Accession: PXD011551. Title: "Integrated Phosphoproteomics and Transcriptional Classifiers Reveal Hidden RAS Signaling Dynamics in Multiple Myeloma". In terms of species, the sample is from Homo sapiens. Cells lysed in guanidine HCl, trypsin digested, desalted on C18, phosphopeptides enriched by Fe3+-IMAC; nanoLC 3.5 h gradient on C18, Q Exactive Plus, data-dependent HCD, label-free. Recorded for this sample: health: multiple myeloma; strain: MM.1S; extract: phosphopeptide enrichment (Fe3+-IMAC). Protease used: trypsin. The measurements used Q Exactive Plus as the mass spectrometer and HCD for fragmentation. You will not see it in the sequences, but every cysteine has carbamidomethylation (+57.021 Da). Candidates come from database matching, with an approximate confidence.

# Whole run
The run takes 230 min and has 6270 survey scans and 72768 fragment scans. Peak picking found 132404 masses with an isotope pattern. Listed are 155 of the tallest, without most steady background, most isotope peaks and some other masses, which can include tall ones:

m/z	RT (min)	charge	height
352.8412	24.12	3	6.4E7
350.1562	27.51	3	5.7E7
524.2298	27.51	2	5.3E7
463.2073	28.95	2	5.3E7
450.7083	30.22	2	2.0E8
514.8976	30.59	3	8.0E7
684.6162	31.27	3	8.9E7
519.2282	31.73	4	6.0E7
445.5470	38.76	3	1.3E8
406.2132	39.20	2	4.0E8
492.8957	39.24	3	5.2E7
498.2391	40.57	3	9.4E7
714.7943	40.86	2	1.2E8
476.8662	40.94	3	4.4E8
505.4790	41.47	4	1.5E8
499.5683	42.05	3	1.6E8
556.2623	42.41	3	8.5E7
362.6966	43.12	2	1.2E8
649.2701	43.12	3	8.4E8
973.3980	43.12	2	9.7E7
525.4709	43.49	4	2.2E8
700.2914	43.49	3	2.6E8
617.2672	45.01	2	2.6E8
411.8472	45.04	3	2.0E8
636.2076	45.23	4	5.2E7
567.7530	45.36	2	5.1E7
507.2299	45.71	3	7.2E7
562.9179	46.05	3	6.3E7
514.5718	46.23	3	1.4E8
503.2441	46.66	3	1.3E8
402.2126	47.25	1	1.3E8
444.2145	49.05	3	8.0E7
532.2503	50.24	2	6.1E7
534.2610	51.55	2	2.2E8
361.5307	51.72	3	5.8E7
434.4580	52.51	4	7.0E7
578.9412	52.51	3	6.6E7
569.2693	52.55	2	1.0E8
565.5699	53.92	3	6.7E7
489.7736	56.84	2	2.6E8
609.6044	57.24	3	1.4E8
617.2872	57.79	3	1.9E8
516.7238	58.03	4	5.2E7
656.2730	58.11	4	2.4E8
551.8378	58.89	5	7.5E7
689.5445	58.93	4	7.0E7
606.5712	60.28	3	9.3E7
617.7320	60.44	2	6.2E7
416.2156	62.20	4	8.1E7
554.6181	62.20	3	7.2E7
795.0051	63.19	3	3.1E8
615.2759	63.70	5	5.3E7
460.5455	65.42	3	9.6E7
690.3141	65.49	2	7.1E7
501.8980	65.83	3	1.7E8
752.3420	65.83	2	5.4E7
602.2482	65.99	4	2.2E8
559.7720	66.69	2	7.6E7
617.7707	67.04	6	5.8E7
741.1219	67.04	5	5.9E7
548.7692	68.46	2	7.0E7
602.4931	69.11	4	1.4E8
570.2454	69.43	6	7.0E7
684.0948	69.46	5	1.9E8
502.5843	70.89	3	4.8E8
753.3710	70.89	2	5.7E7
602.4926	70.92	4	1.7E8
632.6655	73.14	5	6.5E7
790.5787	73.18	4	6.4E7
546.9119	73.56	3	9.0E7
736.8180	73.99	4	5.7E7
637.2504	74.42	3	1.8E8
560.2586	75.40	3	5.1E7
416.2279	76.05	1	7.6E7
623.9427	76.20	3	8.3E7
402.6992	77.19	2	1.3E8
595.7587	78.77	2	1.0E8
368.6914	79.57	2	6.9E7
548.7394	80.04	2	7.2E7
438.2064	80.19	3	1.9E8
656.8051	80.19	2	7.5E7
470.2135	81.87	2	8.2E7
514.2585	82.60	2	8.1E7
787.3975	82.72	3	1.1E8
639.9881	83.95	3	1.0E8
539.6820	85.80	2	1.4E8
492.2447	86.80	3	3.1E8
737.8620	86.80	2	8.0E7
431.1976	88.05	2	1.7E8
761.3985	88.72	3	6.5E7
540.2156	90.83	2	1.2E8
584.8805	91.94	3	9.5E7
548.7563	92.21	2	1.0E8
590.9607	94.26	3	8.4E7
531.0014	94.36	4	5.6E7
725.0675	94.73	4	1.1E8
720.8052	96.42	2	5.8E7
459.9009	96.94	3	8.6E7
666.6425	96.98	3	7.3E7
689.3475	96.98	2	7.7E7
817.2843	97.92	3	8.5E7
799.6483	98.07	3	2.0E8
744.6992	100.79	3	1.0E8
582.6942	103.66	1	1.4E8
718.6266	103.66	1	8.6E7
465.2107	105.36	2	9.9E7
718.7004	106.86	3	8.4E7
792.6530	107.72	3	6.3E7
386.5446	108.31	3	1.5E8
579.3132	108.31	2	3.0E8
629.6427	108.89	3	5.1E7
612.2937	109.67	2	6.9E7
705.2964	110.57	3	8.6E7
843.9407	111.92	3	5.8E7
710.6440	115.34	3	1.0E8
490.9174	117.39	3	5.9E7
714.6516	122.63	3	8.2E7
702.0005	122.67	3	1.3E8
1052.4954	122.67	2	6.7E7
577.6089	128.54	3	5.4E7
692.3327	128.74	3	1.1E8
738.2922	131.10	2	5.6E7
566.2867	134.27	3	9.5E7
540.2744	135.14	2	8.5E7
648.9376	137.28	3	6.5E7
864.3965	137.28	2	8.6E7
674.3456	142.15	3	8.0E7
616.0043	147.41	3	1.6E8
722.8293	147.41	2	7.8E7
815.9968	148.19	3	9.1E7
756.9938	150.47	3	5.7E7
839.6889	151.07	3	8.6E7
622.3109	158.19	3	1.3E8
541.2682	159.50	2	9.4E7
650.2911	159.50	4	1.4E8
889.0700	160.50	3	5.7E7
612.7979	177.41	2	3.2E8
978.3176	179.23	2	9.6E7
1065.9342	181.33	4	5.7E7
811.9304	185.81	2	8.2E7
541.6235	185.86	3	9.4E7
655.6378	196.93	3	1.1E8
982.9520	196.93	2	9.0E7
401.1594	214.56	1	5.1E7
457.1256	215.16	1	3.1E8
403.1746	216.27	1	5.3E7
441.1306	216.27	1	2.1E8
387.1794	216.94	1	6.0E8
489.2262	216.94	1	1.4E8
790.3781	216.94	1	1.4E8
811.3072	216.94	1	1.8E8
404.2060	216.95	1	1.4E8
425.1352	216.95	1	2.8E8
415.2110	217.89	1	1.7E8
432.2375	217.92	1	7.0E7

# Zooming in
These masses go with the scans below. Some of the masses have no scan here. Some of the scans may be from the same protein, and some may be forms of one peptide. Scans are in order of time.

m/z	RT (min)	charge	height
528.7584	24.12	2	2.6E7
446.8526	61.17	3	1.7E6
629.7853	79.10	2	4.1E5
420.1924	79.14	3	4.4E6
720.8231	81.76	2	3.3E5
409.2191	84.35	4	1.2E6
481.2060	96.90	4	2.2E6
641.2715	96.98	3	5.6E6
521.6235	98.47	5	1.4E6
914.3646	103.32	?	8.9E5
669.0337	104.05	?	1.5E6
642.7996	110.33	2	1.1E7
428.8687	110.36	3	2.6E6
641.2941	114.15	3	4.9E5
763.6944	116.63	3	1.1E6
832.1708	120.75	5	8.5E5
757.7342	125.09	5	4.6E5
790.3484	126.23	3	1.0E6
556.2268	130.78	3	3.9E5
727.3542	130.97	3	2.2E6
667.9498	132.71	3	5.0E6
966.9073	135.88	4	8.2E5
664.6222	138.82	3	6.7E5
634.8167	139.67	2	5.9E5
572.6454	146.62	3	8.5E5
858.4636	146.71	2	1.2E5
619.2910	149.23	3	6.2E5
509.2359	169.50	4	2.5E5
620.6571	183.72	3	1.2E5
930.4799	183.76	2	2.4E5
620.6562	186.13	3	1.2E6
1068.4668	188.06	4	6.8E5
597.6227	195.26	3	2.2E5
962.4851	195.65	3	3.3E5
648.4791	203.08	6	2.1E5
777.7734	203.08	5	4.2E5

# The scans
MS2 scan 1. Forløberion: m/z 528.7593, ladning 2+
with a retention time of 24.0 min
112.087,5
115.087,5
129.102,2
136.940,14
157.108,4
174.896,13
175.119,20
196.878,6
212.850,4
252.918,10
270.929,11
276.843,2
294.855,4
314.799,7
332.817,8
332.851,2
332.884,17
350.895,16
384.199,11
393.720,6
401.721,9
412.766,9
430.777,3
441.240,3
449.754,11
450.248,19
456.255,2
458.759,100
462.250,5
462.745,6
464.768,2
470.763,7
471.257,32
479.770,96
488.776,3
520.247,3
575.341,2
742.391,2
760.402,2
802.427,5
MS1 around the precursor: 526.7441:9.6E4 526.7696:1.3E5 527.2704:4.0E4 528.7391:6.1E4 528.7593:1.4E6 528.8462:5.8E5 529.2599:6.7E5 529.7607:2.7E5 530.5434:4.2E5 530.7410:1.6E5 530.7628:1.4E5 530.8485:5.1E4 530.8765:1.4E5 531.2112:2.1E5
Annotation: 175.12 [y1 +R], 575.34 [y4 +PFR], 157.11 [y1-H2O], 802.43 [y7-H3PO4], 401.72 [y7-H3PO4²⁺], 384.20 [b4-H3PO4], 479.77 [p-H3PO4²⁺], 520.25 [p-NH3²⁺], 112.09 [imm R-NH3]
Likeliest peptide: RASS(ph)PFRR
Reliability: 65%
Also possible: RAS(ph)SPFRR (25%)

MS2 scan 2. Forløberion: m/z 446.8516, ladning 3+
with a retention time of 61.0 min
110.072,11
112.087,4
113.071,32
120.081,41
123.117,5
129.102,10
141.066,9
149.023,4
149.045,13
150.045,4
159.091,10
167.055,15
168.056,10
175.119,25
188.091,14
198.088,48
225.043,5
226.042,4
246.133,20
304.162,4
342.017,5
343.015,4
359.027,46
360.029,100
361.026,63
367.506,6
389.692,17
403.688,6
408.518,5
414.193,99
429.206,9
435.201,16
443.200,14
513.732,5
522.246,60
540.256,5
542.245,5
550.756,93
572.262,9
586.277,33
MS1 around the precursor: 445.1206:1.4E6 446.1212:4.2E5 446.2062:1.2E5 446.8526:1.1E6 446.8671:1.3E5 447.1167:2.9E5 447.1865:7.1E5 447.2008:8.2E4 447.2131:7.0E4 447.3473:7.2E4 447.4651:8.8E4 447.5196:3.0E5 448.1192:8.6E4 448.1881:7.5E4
Annotation: 175.12 [y1 +R], 304.16 [y2 +E], 435.20 [y3 +M], 572.26 [y4 +H], 429.21 [y6²⁺ +RE], 522.25 [y7²⁺ +W], 550.76 [y8²⁺ +G], 367.51 [y8³⁺], 586.28 [y9²⁺ +A], 513.73 [y7-NH3²⁺], 542.25 [y8-NH3²⁺], 141.07 [b2-H3PO4], 198.09 [b3-H3PO4], 403.69 [b7-H3PO4²⁺], 414.19 [p-H3PO4³⁺], 110.07 [imm H], 112.09 [imm R-NH3], 159.09 [imm W]
Likeliest peptide: S(ph)AGWREHMER
Reliability: 99%

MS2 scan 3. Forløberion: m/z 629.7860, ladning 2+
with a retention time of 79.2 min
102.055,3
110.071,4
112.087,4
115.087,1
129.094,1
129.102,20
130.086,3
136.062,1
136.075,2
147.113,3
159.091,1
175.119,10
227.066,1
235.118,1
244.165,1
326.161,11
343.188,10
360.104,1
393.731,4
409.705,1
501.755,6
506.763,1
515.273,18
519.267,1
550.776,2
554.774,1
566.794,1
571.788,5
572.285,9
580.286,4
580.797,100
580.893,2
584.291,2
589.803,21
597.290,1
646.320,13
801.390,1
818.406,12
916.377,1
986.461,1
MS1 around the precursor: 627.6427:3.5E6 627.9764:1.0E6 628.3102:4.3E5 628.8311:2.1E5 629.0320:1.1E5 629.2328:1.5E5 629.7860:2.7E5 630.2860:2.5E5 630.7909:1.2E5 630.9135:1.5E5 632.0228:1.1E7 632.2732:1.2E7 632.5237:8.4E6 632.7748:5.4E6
Annotation: 175.12 [y1 +R], 515.27 [y4 +PGW], 916.38 [y7 +PHS(ph)], 343.19 [b2 +WR], 584.29 [y5-H3PO4], 818.41 [y7-H3PO4], 409.71 [y7-H3PO4²⁺], 326.16 [b2-NH3], 646.32 [b5-H3PO4], 986.46 [b8-H3PO4], 580.80 [p-H3PO4²⁺], 235.12 [int(PH)], 110.07 [imm H], 112.09 [imm R-NH3], 159.09 [imm W]
Likeliest peptide: WRPHS(ph)PGWR
Reliability: 98%

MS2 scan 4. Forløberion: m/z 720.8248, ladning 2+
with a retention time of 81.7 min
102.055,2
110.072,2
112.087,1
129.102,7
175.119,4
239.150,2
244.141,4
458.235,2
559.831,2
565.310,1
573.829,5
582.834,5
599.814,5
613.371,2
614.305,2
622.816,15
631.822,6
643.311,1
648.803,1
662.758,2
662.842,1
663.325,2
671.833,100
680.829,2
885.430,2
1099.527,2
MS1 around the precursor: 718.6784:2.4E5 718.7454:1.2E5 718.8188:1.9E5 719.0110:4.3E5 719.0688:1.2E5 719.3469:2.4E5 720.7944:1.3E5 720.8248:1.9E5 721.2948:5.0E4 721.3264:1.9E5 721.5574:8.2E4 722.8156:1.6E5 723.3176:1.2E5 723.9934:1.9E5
Annotation: 175.12 [y1 +R], 643.31 [b5], 885.43 [b7 +IE], 1099.53 [b9 +VD], 244.14 [y2-H3PO4], 458.24 [y4-H3PO4], 239.15 [b2-NH3], 671.83 [p-H3PO4²⁺], 102.06 [imm E], 112.09 [imm R-NH3]
Likeliest peptide: VREEEIEVDS(ph)R
Reliability: 90%

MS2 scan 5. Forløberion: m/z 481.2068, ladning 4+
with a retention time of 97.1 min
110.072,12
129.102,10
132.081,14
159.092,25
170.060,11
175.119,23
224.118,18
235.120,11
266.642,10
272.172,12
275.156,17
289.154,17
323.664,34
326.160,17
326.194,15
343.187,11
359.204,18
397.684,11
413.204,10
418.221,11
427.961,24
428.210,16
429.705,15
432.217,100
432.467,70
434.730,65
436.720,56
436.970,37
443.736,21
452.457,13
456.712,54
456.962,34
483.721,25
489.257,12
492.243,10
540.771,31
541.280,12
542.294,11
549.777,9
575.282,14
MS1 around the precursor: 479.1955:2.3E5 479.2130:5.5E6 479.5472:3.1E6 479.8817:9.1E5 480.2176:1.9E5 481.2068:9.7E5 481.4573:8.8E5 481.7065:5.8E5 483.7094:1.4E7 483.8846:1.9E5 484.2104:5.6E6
Annotation: 175.12 [y1 +R], 418.22 [y3 +GW], 489.26 [y4 +A], 483.72 [y8²⁺], 343.19 [b2 +WR], 289.15 [b4²⁺ +PH], 434.73 [y8-H3PO4²⁺], 492.24 [y9-H3PO4²⁺], 540.77 [y10-H3PO4²⁺], 326.16 [b2-NH3], 323.66 [b5-H3PO4²⁺], 429.71 [b7-H3PO4²⁺], 456.71 [p-H3PO4⁴⁺], 235.12 [int(PH)], 110.07 [imm H], 159.09 [imm W], 456.96 [p-H3PO4⁴⁺ M+1]
Likeliest peptide: WRPHS(ph)PDGPRS(ph)AGWR
Reliability: 99%

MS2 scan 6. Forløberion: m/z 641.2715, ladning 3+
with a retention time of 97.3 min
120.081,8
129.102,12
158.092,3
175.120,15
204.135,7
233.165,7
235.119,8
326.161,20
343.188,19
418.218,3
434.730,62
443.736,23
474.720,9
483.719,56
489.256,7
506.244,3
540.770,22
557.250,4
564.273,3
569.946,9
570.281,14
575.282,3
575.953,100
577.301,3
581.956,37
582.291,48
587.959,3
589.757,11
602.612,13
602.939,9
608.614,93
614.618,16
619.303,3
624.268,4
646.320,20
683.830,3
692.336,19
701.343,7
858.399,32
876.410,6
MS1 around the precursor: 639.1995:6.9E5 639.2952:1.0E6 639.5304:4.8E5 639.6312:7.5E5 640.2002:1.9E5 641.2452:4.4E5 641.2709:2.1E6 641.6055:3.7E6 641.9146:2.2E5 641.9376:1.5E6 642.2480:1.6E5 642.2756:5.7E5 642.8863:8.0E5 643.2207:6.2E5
The same neutral mass as scan 5, in a different charge state and at about the same time. The peaks in common include that scan's b2, y1, y3, y4 and y8²⁺.
Annotation: 175.12 [y1 +R], 418.22 [y3 +GW], 489.26 [y4 +A], 483.72 [y8²⁺], 589.76 [y10²⁺ +PD], 343.19 [b2 +WR], 577.30 [b4 +PH], 158.09 [y1-NH3], 434.73 [y8-H3PO4²⁺], 474.72 [y8-H2O²⁺], 540.77 [y10-H3PO4²⁺], 624.27 [y11-H3PO4²⁺], 326.16 [b2-NH3], 646.32 [b5-H3PO4], 858.40 [b7-H3PO4], 608.61 [p-H3PO4³⁺], 235.12 [int(PH)]
Likeliest peptide: WRPHS(ph)PDGPRS(ph)AGWR
Reliability: 99%

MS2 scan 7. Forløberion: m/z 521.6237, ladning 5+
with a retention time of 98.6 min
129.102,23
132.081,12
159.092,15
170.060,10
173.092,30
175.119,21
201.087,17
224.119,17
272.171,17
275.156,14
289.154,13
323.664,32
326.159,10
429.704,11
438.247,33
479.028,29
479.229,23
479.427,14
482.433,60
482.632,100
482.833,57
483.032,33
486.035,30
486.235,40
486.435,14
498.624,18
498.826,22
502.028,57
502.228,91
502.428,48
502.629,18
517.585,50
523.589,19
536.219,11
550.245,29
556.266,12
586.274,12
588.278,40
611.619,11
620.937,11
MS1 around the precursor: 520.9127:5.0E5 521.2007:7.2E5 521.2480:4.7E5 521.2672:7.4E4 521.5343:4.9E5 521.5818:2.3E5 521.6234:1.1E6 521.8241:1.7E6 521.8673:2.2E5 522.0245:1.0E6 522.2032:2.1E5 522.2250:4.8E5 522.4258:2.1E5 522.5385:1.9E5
Annotation: 175.12 [y1 +R], 586.27 [y9²⁺], 550.25 [y13³⁺], 620.94 [y15³⁺ +PD], 289.15 [b4²⁺], 326.16 [b2-NH3], 323.66 [b5-H3PO4²⁺], 429.70 [b7-H3PO4²⁺], 502.03 [p-H3PO4⁵⁺], 159.09 [imm W], 502.23 [p-H3PO4⁵⁺ M+1], 502.43 [p-H3PO4⁵⁺ M+2], 502.63 [p-H3PO4⁵⁺ M+3]
Likeliest peptide: WRPHS(ph)PDGPRS(ph)AGWREHMER
Reliability: 90%

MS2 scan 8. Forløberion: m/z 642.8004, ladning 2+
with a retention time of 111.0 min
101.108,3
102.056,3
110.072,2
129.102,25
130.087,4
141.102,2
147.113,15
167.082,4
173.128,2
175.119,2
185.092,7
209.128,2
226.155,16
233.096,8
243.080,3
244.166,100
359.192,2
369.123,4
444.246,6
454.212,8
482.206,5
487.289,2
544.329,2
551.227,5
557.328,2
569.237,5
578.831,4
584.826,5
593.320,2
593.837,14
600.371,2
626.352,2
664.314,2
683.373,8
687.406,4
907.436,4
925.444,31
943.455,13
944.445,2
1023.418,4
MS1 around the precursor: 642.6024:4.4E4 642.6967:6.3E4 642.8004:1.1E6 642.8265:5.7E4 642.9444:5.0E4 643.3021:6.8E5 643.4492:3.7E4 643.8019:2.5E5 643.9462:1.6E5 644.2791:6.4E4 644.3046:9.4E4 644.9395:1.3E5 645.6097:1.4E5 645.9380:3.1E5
Annotation: 147.11 [y1 +K], 244.17 [y2 +P], 359.19 [y3 +D], 487.29 [y4 +K], 600.37 [y5 +I], 687.41 [y6 +S], 129.10 [y1-H2O], 130.09 [y1-NH3], 226.16 [y2-H2O], 243.08 [b2-H2O], 943.46 [b9-H3PO4], 1023.42 [b9-H2O], 102.06 [a1], 233.10 [a2], 444.25 [int(SIKD)], 101.11 [imm K]
Likeliest peptide: EMGS(ph)LSIKDPK
Reliability: 98%

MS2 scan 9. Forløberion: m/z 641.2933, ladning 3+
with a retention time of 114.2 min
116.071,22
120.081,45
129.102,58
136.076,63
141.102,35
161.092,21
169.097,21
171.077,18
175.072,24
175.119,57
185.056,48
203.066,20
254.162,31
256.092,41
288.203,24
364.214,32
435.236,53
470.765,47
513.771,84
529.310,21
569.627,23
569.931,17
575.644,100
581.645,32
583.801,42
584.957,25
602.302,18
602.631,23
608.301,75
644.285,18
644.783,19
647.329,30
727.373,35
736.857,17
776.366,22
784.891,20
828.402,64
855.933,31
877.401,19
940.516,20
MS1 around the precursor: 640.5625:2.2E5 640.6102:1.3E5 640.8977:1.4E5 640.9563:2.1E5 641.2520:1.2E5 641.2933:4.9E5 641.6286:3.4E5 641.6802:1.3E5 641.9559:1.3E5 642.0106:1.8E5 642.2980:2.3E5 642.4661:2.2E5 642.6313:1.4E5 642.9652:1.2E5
Annotation: 175.12 [y1 +R], 288.20 [y2 +L], 364.21 [y6²⁺], 513.77 [y9²⁺ +PSD], 776.37 [y14²⁺], 877.40 [y16²⁺ +SD], 169.10 [b2 +AP], 583.80 [y11-H3PO4²⁺], 727.37 [y14-H3PO4²⁺], 784.89 [y15-H3PO4²⁺], 828.40 [y16-H3PO4²⁺], 141.10 [a2]
Likeliest peptide: APSDSSLGT(ph)PSDGRPELR
Reliability: 85%

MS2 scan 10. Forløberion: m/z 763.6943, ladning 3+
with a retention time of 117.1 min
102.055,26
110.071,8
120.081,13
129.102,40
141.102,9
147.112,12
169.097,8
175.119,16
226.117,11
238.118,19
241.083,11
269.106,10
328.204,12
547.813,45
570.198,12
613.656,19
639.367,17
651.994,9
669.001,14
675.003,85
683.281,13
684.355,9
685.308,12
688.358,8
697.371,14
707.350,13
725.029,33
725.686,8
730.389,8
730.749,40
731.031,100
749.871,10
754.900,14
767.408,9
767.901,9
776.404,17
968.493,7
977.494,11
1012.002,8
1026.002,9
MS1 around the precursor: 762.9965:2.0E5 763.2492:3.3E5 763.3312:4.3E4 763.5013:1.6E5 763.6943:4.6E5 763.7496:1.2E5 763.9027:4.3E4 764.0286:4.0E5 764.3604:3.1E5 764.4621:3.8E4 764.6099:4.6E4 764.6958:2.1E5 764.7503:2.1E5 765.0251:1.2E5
Relative to scan 9, this peptide measures about 367.20 Da heavier. Shared peaks include that scan's b2 and y1. Moved by the same mass, divided by the ion's charge: that scan's y6²⁺ to 547.81 (y10²⁺ here), y9²⁺ to 697.37 (y13²⁺ here).
Annotation: 175.12 [y1 +R], 328.20 [y6²⁺], 547.81 [y10²⁺], 697.37 [y13²⁺ +PSD], 776.40 [y15²⁺ +GT], 977.49 [y19²⁺], 651.99 [y19³⁺], 169.10 [b2 +AP], 688.36 [y13-H2O²⁺], 968.49 [y19-H2O²⁺], 1012.00 [y20-H3PO4²⁺], 238.12 [b3-H3PO4], 141.10 [a2], 731.03 [p-H3PO4³⁺], 102.06 [imm E]
Likeliest peptide: APS(ph)DSSLGTPSDGRPELRGPGR
Reliability: 60%
Also possible: APSDSS(ph)LGTPSDGRPELRGPGR (15%); APSDS(ph)SLGTPSDGRPELRGPGR (10%)

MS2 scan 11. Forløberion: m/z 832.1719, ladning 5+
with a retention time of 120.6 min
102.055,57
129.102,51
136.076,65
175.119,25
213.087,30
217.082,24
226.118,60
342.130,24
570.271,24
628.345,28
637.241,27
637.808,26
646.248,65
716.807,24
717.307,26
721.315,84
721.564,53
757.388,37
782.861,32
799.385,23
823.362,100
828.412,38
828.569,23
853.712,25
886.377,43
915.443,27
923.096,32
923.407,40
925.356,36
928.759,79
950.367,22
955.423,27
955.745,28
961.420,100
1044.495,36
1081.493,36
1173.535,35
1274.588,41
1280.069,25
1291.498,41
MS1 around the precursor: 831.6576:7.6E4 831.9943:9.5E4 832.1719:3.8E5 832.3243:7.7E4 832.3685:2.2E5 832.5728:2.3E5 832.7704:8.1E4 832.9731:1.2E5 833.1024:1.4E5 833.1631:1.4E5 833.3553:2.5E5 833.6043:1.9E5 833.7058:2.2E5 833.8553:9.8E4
Annotation: 175.12 [y1 +R], 226.12 [y3²⁺ +FE], 1081.49 [y9], 823.36 [y14²⁺], 886.38 [y24³⁺], 961.42 [y26³⁺ +PQ], 217.08 [b2 +TD], 628.35 [b6], 757.39 [b7 +E], 828.41 [b8 +A], 915.44 [b9 +S], 1044.50 [b10 +E], 1173.54 [b11 +E], 1274.59 [b12 +T], 1280.07 [y24-H3PO4²⁺], 828.57 [p-NH3⁵⁺], 102.06 [imm E]
Likeliest peptide: TDRVGVEASEETPQTSS(ph)SSARPGTPSDHQSQEASQFER as its M+1 isotope
Reliability: 15%
Also possible: TDRVGVEASEETPQTS(ph)SSSARPGTPSDHQSQEASQFER as its M+1 isotope (15%); TDRVGVEASEETPQTSSS(ph)SARPGTPSDHQSQEASQFER as its M+1 isotope (15%); TDRVGVEASEETPQTSSSSARPGT(ph)PSDHQSQEASQFER as its M+1 isotope (15%)

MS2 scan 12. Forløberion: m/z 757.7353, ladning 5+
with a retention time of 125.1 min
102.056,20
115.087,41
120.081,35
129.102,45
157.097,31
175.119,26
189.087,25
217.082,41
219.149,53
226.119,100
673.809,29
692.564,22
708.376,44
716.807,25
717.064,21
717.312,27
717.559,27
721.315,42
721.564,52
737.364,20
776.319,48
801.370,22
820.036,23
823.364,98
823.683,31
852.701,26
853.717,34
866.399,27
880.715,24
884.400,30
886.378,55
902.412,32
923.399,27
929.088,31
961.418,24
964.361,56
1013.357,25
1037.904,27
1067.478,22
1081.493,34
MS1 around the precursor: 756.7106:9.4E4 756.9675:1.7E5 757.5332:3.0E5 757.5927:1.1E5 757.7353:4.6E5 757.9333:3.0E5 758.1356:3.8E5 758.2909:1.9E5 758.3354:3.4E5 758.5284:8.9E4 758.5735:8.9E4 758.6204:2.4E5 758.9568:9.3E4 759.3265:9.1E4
Annotation: 175.12 [y1 +R], 226.12 [y3²⁺ +FE], 737.36 [y6 +ASQ], 866.40 [y7 +E], 1081.49 [y9 +SQ], 673.81 [y11²⁺ +HQ], 823.36 [y14²⁺ +PSD], 823.68 [y22³⁺], 852.70 [y23³⁺ +S], 886.38 [y24³⁺ +T], 961.42 [y26³⁺ +PQ], 157.10 [b2 +VG], 801.37 [b8], 902.41 [b9 +T], 884.40 [b9-H2O], 129.10 [a2], 189.09 [int(TS)], 217.08 [int(SE)], 102.06 [imm E], 120.08 [imm F]
Likeliest peptide: VGVEASEETPQTSSSSARPGT(ph)PSDHQSQEASQFER as its M+1 isotope
Reliability: 20%
Also possible: VGVEASEETPQTS(ph)SSSARPGTPSDHQSQEASQFER as its M+1 isotope (15%); VGVEASEETPQTSS(ph)SSARPGTPSDHQSQEASQFER as its M+1 isotope (15%); VGVEASEETPQTSSS(ph)SARPGTPSDHQSQEASQFER as its M+1 isotope (15%)

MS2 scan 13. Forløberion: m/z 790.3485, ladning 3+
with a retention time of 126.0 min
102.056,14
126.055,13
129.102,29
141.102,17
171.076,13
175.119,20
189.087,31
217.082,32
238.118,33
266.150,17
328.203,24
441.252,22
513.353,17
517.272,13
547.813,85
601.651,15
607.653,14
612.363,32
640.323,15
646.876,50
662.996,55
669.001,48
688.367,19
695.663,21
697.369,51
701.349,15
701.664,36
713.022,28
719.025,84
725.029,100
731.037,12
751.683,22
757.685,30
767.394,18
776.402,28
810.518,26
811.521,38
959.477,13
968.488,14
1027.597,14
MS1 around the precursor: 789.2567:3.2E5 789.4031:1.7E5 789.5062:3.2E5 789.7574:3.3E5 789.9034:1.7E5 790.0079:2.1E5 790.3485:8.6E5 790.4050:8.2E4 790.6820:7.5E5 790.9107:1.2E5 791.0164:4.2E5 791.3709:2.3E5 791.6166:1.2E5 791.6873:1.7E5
Annotation: 175.12 [y1 +R], 328.20 [y6²⁺], 441.25 [y8²⁺ +PE], 547.81 [y10²⁺ +GR], 697.37 [y13²⁺ +PSD], 776.40 [y15²⁺ +GT], 640.32 [y12-NH3²⁺], 688.37 [y13-H2O²⁺], 767.39 [y15-H2O²⁺], 968.49 [y19-H3PO4²⁺], 238.12 [b3-H3PO4], 141.10 [a2], 757.69 [p-H3PO4³⁺], 102.06 [imm E]
Likeliest peptide: APS(ph)DS(ph)SLGTPSDGRPELRGPGR
Reliability: 30%
Also possible: APS(ph)DSSLGT(ph)PSDGRPELRGPGR (25%); APS(ph)DSS(ph)LGTPSDGRPELRGPGR (20%)

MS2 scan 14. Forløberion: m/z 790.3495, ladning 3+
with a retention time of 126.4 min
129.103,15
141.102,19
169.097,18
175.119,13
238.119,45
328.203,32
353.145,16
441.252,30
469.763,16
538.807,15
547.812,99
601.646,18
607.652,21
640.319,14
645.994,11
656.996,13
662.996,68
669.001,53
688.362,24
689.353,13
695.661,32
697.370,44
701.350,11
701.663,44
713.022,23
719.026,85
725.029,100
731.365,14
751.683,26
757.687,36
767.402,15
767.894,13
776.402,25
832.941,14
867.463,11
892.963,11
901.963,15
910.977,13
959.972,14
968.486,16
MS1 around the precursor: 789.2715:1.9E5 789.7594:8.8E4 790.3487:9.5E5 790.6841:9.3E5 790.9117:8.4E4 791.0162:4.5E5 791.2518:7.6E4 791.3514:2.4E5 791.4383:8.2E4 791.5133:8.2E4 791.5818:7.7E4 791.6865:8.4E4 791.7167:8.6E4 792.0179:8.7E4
Annotation: 175.12 [y1 +R], 328.20 [y6²⁺], 441.25 [y8²⁺ +PE], 547.81 [y10²⁺ +GR], 697.37 [y13²⁺ +PSD], 776.40 [y15²⁺ +GT], 832.94 [y16²⁺ +L], 169.10 [b2 +AP], 538.81 [y10-H2O²⁺], 688.36 [y13-H2O²⁺], 767.89 [y15-NH3²⁺], 867.46 [y17-H3PO4²⁺], 910.98 [y18-H3PO4²⁺], 968.49 [y19-H3PO4²⁺], 238.12 [b3-H3PO4], 353.15 [b4-H3PO4], 141.10 [a2], 757.69 [p-H3PO4³⁺]
Likeliest peptide: APS(ph)DSS(ph)LGTPSDGRPELRGPGR
Reliability: 75%
Also possible: APS(ph)DS(ph)SLGTPSDGRPELRGPGR (15%); APS(ph)DSSLGT(ph)PSDGRPELRGPGR (10%)

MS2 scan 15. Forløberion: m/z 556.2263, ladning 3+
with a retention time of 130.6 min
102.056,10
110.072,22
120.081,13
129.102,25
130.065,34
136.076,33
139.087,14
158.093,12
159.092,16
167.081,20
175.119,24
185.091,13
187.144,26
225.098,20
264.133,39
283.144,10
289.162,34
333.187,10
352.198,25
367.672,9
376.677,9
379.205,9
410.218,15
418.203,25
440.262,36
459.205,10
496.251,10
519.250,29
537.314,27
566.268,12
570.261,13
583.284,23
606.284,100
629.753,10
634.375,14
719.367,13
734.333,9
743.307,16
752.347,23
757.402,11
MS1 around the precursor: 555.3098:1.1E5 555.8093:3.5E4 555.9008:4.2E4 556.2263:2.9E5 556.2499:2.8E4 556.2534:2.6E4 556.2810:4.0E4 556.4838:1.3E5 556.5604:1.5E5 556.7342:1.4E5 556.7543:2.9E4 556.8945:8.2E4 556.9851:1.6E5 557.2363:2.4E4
Annotation: 175.12 [y1 +R], 289.16 [y3 +GG], 418.20 [y4 +E], 519.25 [y5 +T], 606.28 [y6 +S], 719.37 [y7 +L], 158.09 [y1-NH3], 167.08 [b2-H3PO4], 410.22 [b4-H3PO4], 102.06 [imm E], 159.09 [imm W]
Likeliest peptide: S(ph)PSRSS(ph)WLSTEGGR
Reliability: 30%
Also possible: S(ph)PSRS(ph)SWLSTEGGR (25%); S(ph)PS(ph)RSSWLSTEGGR (15%); SPS(ph)RSS(ph)WLSTEGGR (10%)

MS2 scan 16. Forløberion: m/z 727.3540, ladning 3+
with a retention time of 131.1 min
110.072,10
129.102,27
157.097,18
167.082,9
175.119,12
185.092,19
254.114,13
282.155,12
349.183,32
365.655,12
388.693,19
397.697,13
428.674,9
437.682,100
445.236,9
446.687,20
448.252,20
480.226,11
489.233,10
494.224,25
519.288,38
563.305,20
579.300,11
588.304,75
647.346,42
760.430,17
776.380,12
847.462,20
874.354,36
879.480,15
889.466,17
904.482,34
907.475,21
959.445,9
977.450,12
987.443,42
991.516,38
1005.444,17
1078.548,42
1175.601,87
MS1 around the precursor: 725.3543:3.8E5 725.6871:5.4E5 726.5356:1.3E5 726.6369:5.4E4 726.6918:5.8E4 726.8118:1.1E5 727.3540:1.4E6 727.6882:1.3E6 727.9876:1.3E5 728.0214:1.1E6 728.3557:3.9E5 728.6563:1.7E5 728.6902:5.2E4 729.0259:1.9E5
Annotation: 175.12 [y1 +R], 349.18 [y3 +SS], 448.25 [y4 +V], 519.29 [y5 +A], 647.35 [y6 +Q], 760.43 [y7 +L], 847.46 [y8 +S], 904.48 [y9 +G], 991.52 [y10 +S], 1078.55 [y11 +S], 1175.60 [y12 +P], 588.30 [y12²⁺], 446.69 [b8²⁺], 1005.44 [b9 +L], 579.30 [y12-H2O²⁺], 563.31 [b5-H3PO4], 282.16 [b5-H3PO4²⁺], 365.66 [b6-H2O²⁺], 874.35 [b8-H2O], 397.70 [b8-H3PO4²⁺], 437.68 [b8-H2O²⁺], 907.48 [b9-H3PO4], 987.44 [b9-H2O], 494.22 [b9-H2O²⁺], 977.45 [a9], 157.10 [int(PS-CO)], 167.08 [int(PS-H2O)], 185.09 [int(PS)], 110.07 [imm H]
Likeliest peptide: HRSS(ph)ISGSLPSSGSLQAVSSR
Reliability: 50%
Also possible: HRS(ph)SISGSLPSSGSLQAVSSR (35%); HRSSIS(ph)GSLPSSGSLQAVSSR (10%)

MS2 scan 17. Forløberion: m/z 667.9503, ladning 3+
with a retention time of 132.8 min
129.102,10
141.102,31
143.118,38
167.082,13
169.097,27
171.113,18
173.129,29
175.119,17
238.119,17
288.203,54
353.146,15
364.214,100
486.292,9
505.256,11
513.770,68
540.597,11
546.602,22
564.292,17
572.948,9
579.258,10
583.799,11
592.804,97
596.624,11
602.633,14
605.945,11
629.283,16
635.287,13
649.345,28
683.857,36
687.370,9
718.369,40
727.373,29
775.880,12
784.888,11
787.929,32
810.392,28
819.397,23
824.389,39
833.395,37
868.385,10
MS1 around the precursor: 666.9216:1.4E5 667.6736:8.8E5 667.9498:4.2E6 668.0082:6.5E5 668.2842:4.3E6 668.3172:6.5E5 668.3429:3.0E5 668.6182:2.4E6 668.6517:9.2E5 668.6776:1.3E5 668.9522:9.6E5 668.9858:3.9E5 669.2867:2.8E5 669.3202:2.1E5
Relative to scan 9, the neutral mass is about 79.97 Da heavier. The peaks in common include scan 9's b2, y1, y2, y6²⁺ and y9²⁺.
Annotation: 175.12 [y1 +R], 288.20 [y2 +L], 364.21 [y6²⁺], 513.77 [y9²⁺ +PSD], 564.29 [y10²⁺ +T], 592.80 [y11²⁺ +G], 649.35 [y12²⁺ +L], 169.10 [b2 +AP], 505.26 [y9-NH3²⁺], 583.80 [y11-H2O²⁺], 683.86 [y13-H3PO4²⁺], 727.37 [y14-H3PO4²⁺], 784.89 [y15-H3PO4²⁺], 868.39 [y16-H3PO4²⁺], 238.12 [b3-H3PO4], 353.15 [b4-H3PO4], 141.10 [a2], 635.29 [p-H3PO4³⁺], 143.12 [int(LG-CO)], 171.11 [int(LG)]
Likeliest peptide: APS(ph)DSS(ph)LGTPSDGRPELR
Reliability: 95%

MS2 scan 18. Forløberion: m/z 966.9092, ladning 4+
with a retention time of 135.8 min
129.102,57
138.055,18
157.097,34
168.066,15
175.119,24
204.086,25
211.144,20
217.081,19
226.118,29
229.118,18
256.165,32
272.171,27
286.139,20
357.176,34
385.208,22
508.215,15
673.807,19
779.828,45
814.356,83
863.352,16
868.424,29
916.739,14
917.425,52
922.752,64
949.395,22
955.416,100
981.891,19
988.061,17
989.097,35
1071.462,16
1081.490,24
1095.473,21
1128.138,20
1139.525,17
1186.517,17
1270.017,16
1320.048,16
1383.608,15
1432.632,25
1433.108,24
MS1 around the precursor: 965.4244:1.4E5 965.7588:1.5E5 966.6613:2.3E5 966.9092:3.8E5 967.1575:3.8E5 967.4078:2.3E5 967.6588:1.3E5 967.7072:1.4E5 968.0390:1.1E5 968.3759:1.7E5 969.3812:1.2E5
Annotation: 175.12 [y1 +R], 226.12 [y3²⁺ +FE], 1081.49 [y9], 673.81 [y11²⁺ +HQ], 863.35 [y14²⁺ +PS(ph)D], 157.10 [b2 +VG], 256.17 [b3 +V], 385.21 [b4 +E], 814.36 [y14-H3PO4²⁺], 1095.47 [y19-H3PO4²⁺], 1320.05 [y24-H3PO4²⁺], 129.10 [a2], 286.14 [int(GVE)], 357.18 [int(GVEA)]
Likeliest peptide: VGVEASEETPQTSSSSARPGT(ph)PS(ph)DHQSQEASQFER as its M+1 isotope
Reliability: 45%
Also possible: VGVEASEETPQTS(ph)SSSARPGTPS(ph)DHQSQEASQFER as its M+1 isotope (5%)

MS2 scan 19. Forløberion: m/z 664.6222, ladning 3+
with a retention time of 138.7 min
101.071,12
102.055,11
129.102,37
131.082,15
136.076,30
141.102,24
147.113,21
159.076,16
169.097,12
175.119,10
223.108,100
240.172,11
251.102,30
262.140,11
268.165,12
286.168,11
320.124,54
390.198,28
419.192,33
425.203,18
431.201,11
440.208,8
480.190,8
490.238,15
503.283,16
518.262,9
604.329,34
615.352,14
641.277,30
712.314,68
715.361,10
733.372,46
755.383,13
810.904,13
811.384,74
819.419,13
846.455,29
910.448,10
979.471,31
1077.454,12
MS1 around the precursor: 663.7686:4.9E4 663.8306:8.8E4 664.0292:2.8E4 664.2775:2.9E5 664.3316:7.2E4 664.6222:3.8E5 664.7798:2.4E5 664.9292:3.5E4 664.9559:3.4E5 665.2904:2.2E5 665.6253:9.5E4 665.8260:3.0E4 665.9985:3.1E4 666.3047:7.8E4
Annotation: 147.11 [y1 +K], 390.20 [y4 +GGE], 503.28 [y5 +L], 604.33 [y6 +T], 733.37 [y7 +E], 846.46 [y8 +L], 159.08 [b2 +AS], 129.10 [y1-H2O], 715.36 [y7-H2O], 131.08 [a2], 101.07 [imm Q], 102.06 [imm E]
Likeliest peptide: ASQSRPNS(ph)S(ph)ALETLGGEK
Reliability: 30%
Also possible: ASQS(ph)RPNS(ph)SALETLGGEK (25%); ASQS(ph)RPNSS(ph)ALETLGGEK (25%)

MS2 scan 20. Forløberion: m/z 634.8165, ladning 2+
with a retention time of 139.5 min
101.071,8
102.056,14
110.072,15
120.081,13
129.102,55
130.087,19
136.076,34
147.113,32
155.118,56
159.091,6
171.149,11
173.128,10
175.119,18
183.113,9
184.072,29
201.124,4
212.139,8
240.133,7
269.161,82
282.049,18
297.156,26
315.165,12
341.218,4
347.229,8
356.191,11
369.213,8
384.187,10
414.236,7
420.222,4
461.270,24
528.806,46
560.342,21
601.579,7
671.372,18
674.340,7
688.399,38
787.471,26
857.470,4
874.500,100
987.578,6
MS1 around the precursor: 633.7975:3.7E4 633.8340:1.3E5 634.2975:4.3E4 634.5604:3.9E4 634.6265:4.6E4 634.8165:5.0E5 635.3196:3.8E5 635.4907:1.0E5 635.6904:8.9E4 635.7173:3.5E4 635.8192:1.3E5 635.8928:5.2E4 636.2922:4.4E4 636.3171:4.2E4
Annotation: 147.11 [y1 +K], 347.23 [y3 +SI], 461.27 [y4 +N], 560.34 [y5 +V], 688.40 [y6 +Q], 787.47 [y7 +V], 874.50 [y8 +S], 987.58 [y9 +I], 282.05 [b3 +GGS(ph)], 129.10 [y1-H2O], 130.09 [y1-NH3], 671.37 [y6-NH3], 857.47 [y8-NH3], 528.81 [y10-H3PO4²⁺], 184.07 [b3-H3PO4], 297.16 [b4-H3PO4], 384.19 [b5-H3PO4], 173.13 [int(IS-CO)], 183.11 [int(IS-H2O)], 201.12 [int(IS)], 315.17 [int(SVQ)], 414.24 [int(SVQV)], 101.07 [imm Q]
Likeliest peptide: GGS(ph)ISVQVNSIK
Reliability: 99%

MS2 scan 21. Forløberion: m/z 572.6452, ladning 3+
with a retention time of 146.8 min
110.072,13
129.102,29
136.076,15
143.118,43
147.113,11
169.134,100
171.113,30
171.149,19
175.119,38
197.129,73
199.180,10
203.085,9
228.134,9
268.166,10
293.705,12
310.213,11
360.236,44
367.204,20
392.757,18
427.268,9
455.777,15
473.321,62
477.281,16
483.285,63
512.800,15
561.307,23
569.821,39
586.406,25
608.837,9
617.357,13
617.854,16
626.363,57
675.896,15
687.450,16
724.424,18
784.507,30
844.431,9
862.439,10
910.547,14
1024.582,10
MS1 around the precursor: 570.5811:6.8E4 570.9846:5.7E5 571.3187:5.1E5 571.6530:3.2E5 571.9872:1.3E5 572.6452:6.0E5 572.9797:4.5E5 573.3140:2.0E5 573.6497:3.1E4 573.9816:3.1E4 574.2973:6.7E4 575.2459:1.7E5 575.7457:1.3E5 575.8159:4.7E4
Annotation: 175.12 [y1 +R], 360.24 [y3 +GK], 473.32 [y4 +L], 586.41 [y5 +I], 293.71 [y5²⁺], 687.45 [y6 +T], 784.51 [y7 +P], 392.76 [y7²⁺], 171.11 [b2 +VA], 268.17 [b3 +P], 427.27 [y8-H3PO4²⁺], 910.55 [y9-H3PO4], 455.78 [y9-H3PO4²⁺], 1024.58 [y10-H3PO4], 512.80 [y10-H3PO4²⁺], 569.82 [y11-H3PO4²⁺], 626.36 [y12-H3PO4²⁺], 675.90 [y13-H3PO4²⁺], 724.42 [y14-H3PO4²⁺], 143.12 [a2], 169.13 [int(PV-CO)], 197.13 [int(PV)], 228.13 [int(IN)], 310.21 [int(PVI)]
Likeliest peptide: VAPVINNGS(ph)PTILGKR
Reliability: 99%

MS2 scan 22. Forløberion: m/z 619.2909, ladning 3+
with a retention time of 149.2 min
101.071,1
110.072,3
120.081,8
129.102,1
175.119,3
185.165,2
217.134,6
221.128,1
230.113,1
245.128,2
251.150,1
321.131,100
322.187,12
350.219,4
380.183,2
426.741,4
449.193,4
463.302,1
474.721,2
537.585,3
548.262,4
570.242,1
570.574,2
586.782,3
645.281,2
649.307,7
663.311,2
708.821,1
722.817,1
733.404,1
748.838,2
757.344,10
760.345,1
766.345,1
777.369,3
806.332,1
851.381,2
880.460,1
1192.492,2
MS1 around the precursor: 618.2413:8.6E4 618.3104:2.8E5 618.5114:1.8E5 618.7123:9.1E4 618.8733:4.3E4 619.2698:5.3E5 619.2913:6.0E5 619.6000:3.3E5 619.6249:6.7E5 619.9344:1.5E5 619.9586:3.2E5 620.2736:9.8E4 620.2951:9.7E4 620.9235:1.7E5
Annotation: 175.12 [y1 +R], 449.19 [y3 +NC], 548.26 [y4 +V], 649.31 [y5 +T], 777.37 [y6 +Q], 1192.49 [y9 +S(ph)FT], 350.22 [b3 +IVH], 463.30 [b4 +L], 760.35 [y6-NH3], 380.18 [y6-H2O²⁺], 733.40 [b7-H3PO4], 880.46 [b8-H3PO4], 185.17 [a2], 101.07 [imm Q], 110.07 [imm H], 120.08 [imm F]
Likeliest peptide: IVHLSNS(ph)FTQTVNCR
Reliability: 65%
Also possible: IVHLS(ph)NSFTQTVNCR (25%); IVHLSNSFT(ph)QTVNCR (5%)

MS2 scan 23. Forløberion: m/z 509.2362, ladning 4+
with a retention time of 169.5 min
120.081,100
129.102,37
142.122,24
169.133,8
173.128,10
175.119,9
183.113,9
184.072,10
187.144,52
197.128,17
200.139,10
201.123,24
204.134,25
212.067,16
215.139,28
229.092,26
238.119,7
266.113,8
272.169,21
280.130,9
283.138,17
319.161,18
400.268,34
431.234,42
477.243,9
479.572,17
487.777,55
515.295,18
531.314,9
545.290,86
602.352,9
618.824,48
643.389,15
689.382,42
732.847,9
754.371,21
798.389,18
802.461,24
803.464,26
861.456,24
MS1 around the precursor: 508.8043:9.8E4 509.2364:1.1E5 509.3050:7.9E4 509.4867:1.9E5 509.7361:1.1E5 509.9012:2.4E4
Annotation: 175.12 [y1 +R], 272.17 [y2 +P], 400.27 [y3 +K], 515.30 [y4 +D], 643.39 [y5 +K], 861.46 [y7 +SM], 431.23 [y7²⁺], 487.78 [y8²⁺ +L], 545.29 [y9²⁺ +D], 618.82 [y10²⁺ +F], 229.09 [b2 +NN], 754.37 [y13-H3PO4²⁺], 212.07 [b2-NH3], 173.13 [int(LS-CO)], 183.11 [int(LS-H2O)], 201.12 [int(LS)], 120.08 [imm F]
Likeliest peptide: NNLSAS(ph)MFDLSMKDKPR
Reliability: 70%
Also possible: NNLS(ph)ASMFDLSMKDKPR (30%)

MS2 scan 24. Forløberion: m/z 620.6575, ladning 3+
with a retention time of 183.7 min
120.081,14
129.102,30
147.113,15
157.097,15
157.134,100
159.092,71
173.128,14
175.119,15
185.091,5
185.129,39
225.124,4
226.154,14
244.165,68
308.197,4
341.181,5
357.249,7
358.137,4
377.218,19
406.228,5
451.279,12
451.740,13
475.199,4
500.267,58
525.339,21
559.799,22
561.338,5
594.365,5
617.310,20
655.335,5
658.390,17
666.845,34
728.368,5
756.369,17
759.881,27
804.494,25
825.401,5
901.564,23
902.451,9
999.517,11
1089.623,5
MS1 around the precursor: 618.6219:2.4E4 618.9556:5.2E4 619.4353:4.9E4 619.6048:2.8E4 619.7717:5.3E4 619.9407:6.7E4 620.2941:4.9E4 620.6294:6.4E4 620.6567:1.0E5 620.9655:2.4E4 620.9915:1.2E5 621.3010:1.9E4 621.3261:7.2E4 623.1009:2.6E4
Annotation: 147.11 [y1 +K], 244.17 [y2 +P], 357.25 [y3 +L], 525.34 [y5 +PA], 451.74 [y8²⁺ +PLS(ph)], 999.52 [y9 +P], 500.27 [y9²⁺], 185.13 [b2 +AL], 129.10 [y1-H2O], 226.15 [y2-H2O], 594.37 [y6-H3PO4], 804.49 [y8-H3PO4], 451.28 [y9-H3PO4²⁺], 1089.62 [y11-H3PO4], 341.18 [b4-H2O], 655.34 [b8-H2O], 157.13 [a2], 157.10 [int(SP-CO)], 185.09 [int(SP)], 308.20 [int(PPL)]
Likeliest peptide: ALSSGGSITSPPLS(ph)PALPK
Reliability: 99%

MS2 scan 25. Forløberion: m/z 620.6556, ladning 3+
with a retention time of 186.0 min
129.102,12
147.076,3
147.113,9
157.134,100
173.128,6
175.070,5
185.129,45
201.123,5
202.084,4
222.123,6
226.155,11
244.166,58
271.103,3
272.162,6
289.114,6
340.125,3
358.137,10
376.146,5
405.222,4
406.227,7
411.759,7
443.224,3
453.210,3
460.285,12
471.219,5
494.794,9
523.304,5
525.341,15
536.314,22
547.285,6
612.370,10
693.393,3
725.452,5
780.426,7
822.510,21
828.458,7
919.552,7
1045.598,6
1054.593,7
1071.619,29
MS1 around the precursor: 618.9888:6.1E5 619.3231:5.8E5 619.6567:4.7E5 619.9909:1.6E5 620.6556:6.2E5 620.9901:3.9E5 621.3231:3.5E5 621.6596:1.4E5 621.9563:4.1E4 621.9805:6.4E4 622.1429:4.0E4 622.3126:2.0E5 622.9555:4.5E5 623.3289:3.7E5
The same precursor as scan 24, but 2 min later. A modification may sit on another residue here, which would move the fragments between the two sites. Recurring here: that scan's b2, y1, y2 and y5.
Annotation: 147.11 [y1 +K], 244.17 [y2 +P], 525.34 [y5 +PAL], 612.37 [y6 +S], 725.45 [y7 +L], 822.51 [y8 +P], 411.76 [y8²⁺], 460.29 [y9²⁺ +P], 185.13 [b2 +AL], 272.16 [b3 +S], 129.10 [y1-H2O], 226.16 [y2-H2O], 494.79 [y10-H3PO4²⁺], 157.13 [a2], 147.08 [int(SS-CO)], 173.13 [int(LS-CO)], 175.07 [int(SS)], 201.12 [int(LS)], 202.08 [int(SGG)], 289.11 [int(SSGG)]
Likeliest peptide: ALSSGGSITS(ph)PPLSPALPK
Reliability: 90%
Also possible: ALSSGGSIT(ph)SPPLSPALPK (5%)

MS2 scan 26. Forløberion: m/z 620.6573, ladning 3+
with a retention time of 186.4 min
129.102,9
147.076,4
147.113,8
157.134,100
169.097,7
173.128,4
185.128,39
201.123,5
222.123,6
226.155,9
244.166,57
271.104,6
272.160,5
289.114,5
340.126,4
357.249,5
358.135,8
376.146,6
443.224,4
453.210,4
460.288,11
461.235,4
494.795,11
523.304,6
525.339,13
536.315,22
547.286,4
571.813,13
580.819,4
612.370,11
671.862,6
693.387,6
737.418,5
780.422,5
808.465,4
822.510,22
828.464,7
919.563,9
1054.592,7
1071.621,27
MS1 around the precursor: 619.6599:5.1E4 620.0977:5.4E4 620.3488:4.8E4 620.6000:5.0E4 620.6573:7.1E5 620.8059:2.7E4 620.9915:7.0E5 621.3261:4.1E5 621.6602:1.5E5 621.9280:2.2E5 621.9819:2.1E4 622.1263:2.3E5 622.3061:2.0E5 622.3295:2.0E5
Same precursor as scan 24, but 3 min later. A modification may sit on another residue here, which would move the fragments between the two sites. The peaks in common include that scan's b2, y1, y2, y3 and y5.
Annotation: 147.11 [y1 +K], 244.17 [y2 +P], 357.25 [y3 +L], 525.34 [y5 +PA], 612.37 [y6 +S], 822.51 [y8 +PL], 919.56 [y9 +P], 460.29 [y9²⁺], 185.13 [b2 +AL], 272.16 [b3 +S], 129.10 [y1-H2O], 226.16 [y2-H2O], 494.80 [y10-H3PO4²⁺], 157.13 [a2], 169.10 [int(PA)], 173.13 [int(LS-CO)], 201.12 [int(LS)], 289.11 [int(SSGG)]
Likeliest peptide: ALSSGGSITS(ph)PPLSPALPK
Reliability: 90%

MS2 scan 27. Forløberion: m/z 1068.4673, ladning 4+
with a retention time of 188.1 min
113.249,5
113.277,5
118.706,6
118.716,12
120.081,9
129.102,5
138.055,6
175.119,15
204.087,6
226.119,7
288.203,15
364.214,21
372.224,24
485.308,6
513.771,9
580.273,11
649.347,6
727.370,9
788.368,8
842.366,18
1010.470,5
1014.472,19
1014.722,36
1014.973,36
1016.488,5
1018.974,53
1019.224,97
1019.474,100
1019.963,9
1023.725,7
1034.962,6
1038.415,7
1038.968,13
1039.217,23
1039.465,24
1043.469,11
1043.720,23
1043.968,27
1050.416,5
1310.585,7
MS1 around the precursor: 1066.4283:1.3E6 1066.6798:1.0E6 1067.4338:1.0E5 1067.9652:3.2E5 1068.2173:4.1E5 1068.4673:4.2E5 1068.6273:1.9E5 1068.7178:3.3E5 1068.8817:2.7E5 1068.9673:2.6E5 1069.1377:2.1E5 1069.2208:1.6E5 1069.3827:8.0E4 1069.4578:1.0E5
Annotation: 175.12 [y1 +R], 288.20 [y2 +L], 364.21 [y6²⁺], 513.77 [y9²⁺ +PSD], 649.35 [y12²⁺ +LGT], 788.37 [b8], 1016.49 [b10 +VE], 727.37 [y14-H3PO4²⁺], 1310.59 [b24-H3PO4²⁺], 1043.47 [p-H3PO4⁴⁺], 120.08 [imm F], 1043.72 [p-H3PO4⁴⁺ M+1], 1043.97 [p-H3PO4⁴⁺ M+2]
Likeliest peptide: SGFARPGDVEFEDFS(ph)QPMNRAPSDSS(ph)LGTPSDGRPELR as its M+2 isotope
Reliability: 15%
Also possible: SGFARPGDVEFEDFSQPMNRAPS(ph)DSS(ph)LGTPSDGRPELR as its M+2 isotope (15%); SGFARPGDVEFEDFS(ph)QPMNRAPSDS(ph)SLGTPSDGRPELR as its M+2 isotope (10%); SGFARPGDVEFEDFSQPMNRAPS(ph)DS(ph)SLGTPSDGRPELR as its M+2 isotope (5%)

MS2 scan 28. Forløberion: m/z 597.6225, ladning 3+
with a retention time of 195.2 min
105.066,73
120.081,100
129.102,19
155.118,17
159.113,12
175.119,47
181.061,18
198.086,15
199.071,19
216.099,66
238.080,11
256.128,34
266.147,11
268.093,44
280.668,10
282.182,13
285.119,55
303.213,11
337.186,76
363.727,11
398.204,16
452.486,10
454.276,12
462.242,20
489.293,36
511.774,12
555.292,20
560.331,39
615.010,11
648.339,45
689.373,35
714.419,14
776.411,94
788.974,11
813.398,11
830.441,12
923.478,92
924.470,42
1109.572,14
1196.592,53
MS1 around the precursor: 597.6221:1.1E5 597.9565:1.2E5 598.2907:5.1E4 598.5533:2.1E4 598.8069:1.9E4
Annotation: 175.12 [y1 +R], 303.21 [y2 +K], 489.29 [y3 +W], 560.33 [y4 +A], 280.67 [y4²⁺], 689.37 [y5 +E], 776.41 [y6 +S], 923.48 [y7 +F], 462.24 [y7²⁺], 511.77 [y8²⁺ +V], 1109.57 [y9 +S], 555.29 [y9²⁺], 1196.59 [y10 +S], 648.34 [y11²⁺ +V], 216.10 [b2 +SQ], 198.09 [b2-H2O], 199.07 [b2-NH3], 285.12 [b3-H3PO4], 398.20 [b4-H3PO4], 120.08 [imm F]
Likeliest peptide: SQS(ph)IVSSVFSEAWKR
Reliability: 98%

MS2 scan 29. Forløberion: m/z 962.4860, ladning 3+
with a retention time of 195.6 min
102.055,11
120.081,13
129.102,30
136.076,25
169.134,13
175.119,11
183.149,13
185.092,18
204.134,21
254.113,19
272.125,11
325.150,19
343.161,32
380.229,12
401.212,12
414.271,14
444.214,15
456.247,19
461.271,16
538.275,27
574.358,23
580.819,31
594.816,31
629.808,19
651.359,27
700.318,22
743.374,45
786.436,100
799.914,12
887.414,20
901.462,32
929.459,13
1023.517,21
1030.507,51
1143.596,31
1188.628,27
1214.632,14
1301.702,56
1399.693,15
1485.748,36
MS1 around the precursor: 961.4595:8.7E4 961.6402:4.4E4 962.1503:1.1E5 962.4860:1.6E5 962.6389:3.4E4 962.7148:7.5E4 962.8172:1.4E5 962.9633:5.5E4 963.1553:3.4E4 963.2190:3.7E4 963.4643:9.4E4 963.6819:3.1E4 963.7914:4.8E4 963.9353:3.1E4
Annotation: 204.13 [y2 +GK], 461.27 [y5 +GSL], 574.36 [y6 +L], 786.44 [y8 +PD], 901.46 [y9 +D], 1030.51 [y10 +E], 1143.60 [y11 +I], 1214.63 [y12 +A], 1485.75 [y15 +PSS], 743.37 [y15²⁺], 799.91 [y16²⁺ +L], 129.10 [b2²⁺ +KK], 1399.69 [b12], 538.28 [b10-H3PO4²⁺], 1188.63 [b11-H3PO4], 594.82 [b11-H3PO4²⁺], 1301.70 [b12-H3PO4], 651.36 [b12-H3PO4²⁺], 185.09 [int(PS)], 254.11 [int(PSS-H2O)], 272.13 [int(PSS)], 343.16 [int(PSSA)], 456.25 [int(PSSAI)], 102.06 [imm E], 136.08 [imm Y]
Likeliest peptide: KKYDLES(ph)ASAILPSSAIEDPDLGSLGK as its M+1 isotope
Reliability: 45%
Also possible: KKYDLESAS(ph)AILPSSAIEDPDLGSLGK as its M+1 isotope (40%)

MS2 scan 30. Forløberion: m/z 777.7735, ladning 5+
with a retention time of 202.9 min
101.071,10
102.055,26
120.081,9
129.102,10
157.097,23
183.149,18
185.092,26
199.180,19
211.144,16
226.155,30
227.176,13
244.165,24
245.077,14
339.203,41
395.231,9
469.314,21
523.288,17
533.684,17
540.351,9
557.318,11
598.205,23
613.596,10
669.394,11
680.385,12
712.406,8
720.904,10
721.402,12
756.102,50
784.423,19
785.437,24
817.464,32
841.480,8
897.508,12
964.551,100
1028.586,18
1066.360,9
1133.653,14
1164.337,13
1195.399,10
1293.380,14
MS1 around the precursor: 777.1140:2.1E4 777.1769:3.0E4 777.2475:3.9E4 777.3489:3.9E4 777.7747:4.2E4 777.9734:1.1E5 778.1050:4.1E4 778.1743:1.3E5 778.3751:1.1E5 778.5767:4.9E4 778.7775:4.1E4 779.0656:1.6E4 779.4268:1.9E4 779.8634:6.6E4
Annotation: 244.17 [y2 +PK], 469.31 [y4 +PK], 540.35 [y5 +A], 669.39 [y6 +E], 784.42 [y7 +D], 897.51 [y8 +L], 964.55 [y18²⁺], 1028.59 [y19²⁺ +Q], 1133.65 [y21²⁺ +PL], 756.10 [y21³⁺], 817.46 [y23³⁺ +PS], 227.18 [b2 +LL], 1164.34 [b9], 1293.38 [b10 +E], 129.10 [y1-H2O], 226.16 [y2-H2O], 1066.36 [b9-H3PO4], 1195.40 [b10-H3PO4], 199.18 [a2], 157.10 [int(PS-CO)], 183.15 [int(PL-CO)], 185.09 [int(PS)], 211.14 [int(PL)], 245.08 [int(ED)], 339.20 [int(PLQ)], 395.23 [int(PSPL)], 523.29 [int(PSPLQ)], 101.07 [imm Q], 102.06 [imm E]
Likeliest peptide: LLEDS(ph)DS(ph)EDEAAPSPLQPALRPNPTAILDEAPKPK
Reliability: 75%
Also possible: LLEDS(ph)DSEDEAAPS(ph)PLQPALRPNPTAILDEAPKPK (10%); LLEDSDS(ph)EDEAAPS(ph)PLQPALRPNPTAILDEAPKPK (5%)

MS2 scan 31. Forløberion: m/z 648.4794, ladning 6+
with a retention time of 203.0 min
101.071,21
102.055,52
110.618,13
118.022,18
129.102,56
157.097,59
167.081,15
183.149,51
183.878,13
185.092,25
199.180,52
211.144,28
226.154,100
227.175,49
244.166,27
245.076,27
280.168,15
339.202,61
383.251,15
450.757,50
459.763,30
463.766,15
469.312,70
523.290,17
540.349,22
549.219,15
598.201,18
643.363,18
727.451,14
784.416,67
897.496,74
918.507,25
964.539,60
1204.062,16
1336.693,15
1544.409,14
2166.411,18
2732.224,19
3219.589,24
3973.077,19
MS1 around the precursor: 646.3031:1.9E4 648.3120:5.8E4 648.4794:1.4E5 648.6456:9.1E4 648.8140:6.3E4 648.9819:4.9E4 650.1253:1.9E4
Annotation: 244.17 [y2 +PK], 469.31 [y4 +PK], 540.35 [y5 +A], 784.42 [y7 +DE], 897.50 [y8 +L], 964.54 [y18²⁺], 643.36 [y18³⁺], 1336.69 [y25²⁺], 227.18 [b2 +LL], 129.10 [y1-H2O], 226.15 [y2-H2O], 199.18 [a2], 339.20 [int(PLQ)], 101.07 [imm Q], 102.06 [imm E]
Likeliest peptide: LLEDS(ph)DSEDEAAPS(ph)PLQPALRPNPTAILDEAPKPK as its M+1 isotope
Reliability: 25%
Also possible: LLEDSDS(ph)EDEAAPS(ph)PLQPALRPNPTAILDEAPKPK as its M+1 isotope (25%); LLEDS(ph)DS(ph)EDEAAPSPLQPALRPNPTAILDEAPKPK as its M+1 isotope (10%)

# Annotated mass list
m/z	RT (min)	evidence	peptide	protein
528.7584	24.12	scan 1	RASS(ph)PFRR (site uncertain)	NOLC1
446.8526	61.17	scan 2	S(ph)AGWREHMER	GIGYF2
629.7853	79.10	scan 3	WRPHS(ph)PGWR	a variant or close relative of GIGYF2
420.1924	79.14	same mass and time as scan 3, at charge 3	WRPHS(ph)PGWR	a variant or close relative of GIGYF2
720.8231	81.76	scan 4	VREEEIEVDS(ph)R	NOLC1
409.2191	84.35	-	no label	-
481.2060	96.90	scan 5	WRPHS(ph)PDGPRS(ph)AGWR	GIGYF2
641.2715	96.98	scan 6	WRPHS(ph)PDGPRS(ph)AGWR	GIGYF2
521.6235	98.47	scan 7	WRPHS(ph)PDGPRS(ph)AGWREHMER	GIGYF2
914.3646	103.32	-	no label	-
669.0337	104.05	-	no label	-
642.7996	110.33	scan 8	EMGS(ph)LSIKDPK	STK10
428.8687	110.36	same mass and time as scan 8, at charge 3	EMGS(ph)LSIKDPK	STK10
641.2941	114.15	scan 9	APSDSSLGT(ph)PSDGRPELR	TRIP10
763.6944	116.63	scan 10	APS(ph)DSSLGTPSDGRPELRGPGR (site uncertain)	TRIP10
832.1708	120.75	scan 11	TDRVGVEASEETPQTSS(ph)SSARPGTPSDHQSQEASQFER as its M+1 isotope (only a guess)	GIGYF2, if the peptide is right
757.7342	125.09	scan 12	VGVEASEETPQTSSSSARPGT(ph)PSDHQSQEASQFER as its M+1 isotope (only a guess)	GIGYF2, if the peptide is right
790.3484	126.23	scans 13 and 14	APS(ph)DSS(ph)LGTPSDGRPELRGPGR (site uncertain)	TRIP10
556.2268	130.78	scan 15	S(ph)PSRSS(ph)WLSTEGGR (only a guess)	RAB11FIP5, if the peptide is right
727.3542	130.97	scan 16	HRSS(ph)ISGSLPSSGSLQAVSSR (site uncertain)	RAB11FIP5
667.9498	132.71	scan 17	APS(ph)DSS(ph)LGTPSDGRPELR	TRIP10
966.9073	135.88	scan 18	VGVEASEETPQTSSSSARPGT(ph)PS(ph)DHQSQEASQFER as its M+1 isotope (only a guess)	GIGYF2, if the peptide is right
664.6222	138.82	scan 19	ASQSRPNS(ph)S(ph)ALETLGGEK (only a guess)	STK10, if the peptide is right
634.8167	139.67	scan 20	GGS(ph)ISVQVNSIK	NOLC1
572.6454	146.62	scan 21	VAPVINNGS(ph)PTILGKR	MTA1
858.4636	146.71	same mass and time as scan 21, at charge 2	VAPVINNGS(ph)PTILGKR	MTA1
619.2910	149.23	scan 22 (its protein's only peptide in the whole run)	IVHLSNS(ph)FTQTVNCR (site uncertain)	PI4K2B (rests on one peptide)
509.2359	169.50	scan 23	NNLSAS(ph)MFDLSMKDKPR (site uncertain)	RAB11FIP5
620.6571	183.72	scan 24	ALSSGGSITSPPLS(ph)PALPK	GIGYF2
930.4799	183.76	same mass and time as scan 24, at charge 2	ALSSGGSITSPPLS(ph)PALPK	GIGYF2
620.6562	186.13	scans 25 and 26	ALSSGGSITS(ph)PPLSPALPK	GIGYF2
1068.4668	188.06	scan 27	SGFARPGDVEFEDFS(ph)QPMNRAPSDSS(ph)LGTPSDGRPELR as its M+2 isotope (only a guess)	TRIP10, if the peptide is right
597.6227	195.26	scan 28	SQS(ph)IVSSVFSEAWKR	RAPH1
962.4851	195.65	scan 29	KKYDLES(ph)ASAILPSSAIEDPDLGSLGK as its M+1 isotope (site uncertain)	RAB11FIP5
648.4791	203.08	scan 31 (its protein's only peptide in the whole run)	LLEDS(ph)DSEDEAAPS(ph)PLQPALRPNPTAILDEAPKPK as its M+1 isotope (only a guess)	YJU2, if the peptide is right (rests on one peptide)
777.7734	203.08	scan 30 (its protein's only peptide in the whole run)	LLEDS(ph)DS(ph)EDEAAPSPLQPALRPNPTAILDEAPKPK (site uncertain)	YJU2 (rests on one peptide)

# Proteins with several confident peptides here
- Scans 1, 4 and 20: 3 peptides of Nucleolar and coiled-body phosphoprotein 1 (NOLC1, Q14978). These scans cover residues 620-638 and 684-695 of its 699 residues.
- Scans 2, 3, 5, 6, 7, 24, 25 and 26: 5 peptides of GRB10-interacting GYF protein 2 (GIGYF2, Q6Y7W6) or of its close relatives. Scans 11, 12 and 18 may belong here too.
- Scans 9, 10, 14 and 17: 2 peptides of Cdc42-interacting protein 4 (TRIP10, Q15642). These scans cover residues 294-315 of its 601 residues. Scans 13 and 27 may belong here too.
- Scans 16, 23 and 29: 3 peptides of Rab11 family-interacting protein 5 (RAB11FIP5, Q9BXF6). These scans cover residues 171-187, 201-227 and 354-374 of its 653 residues. Scan 15 may belong here too.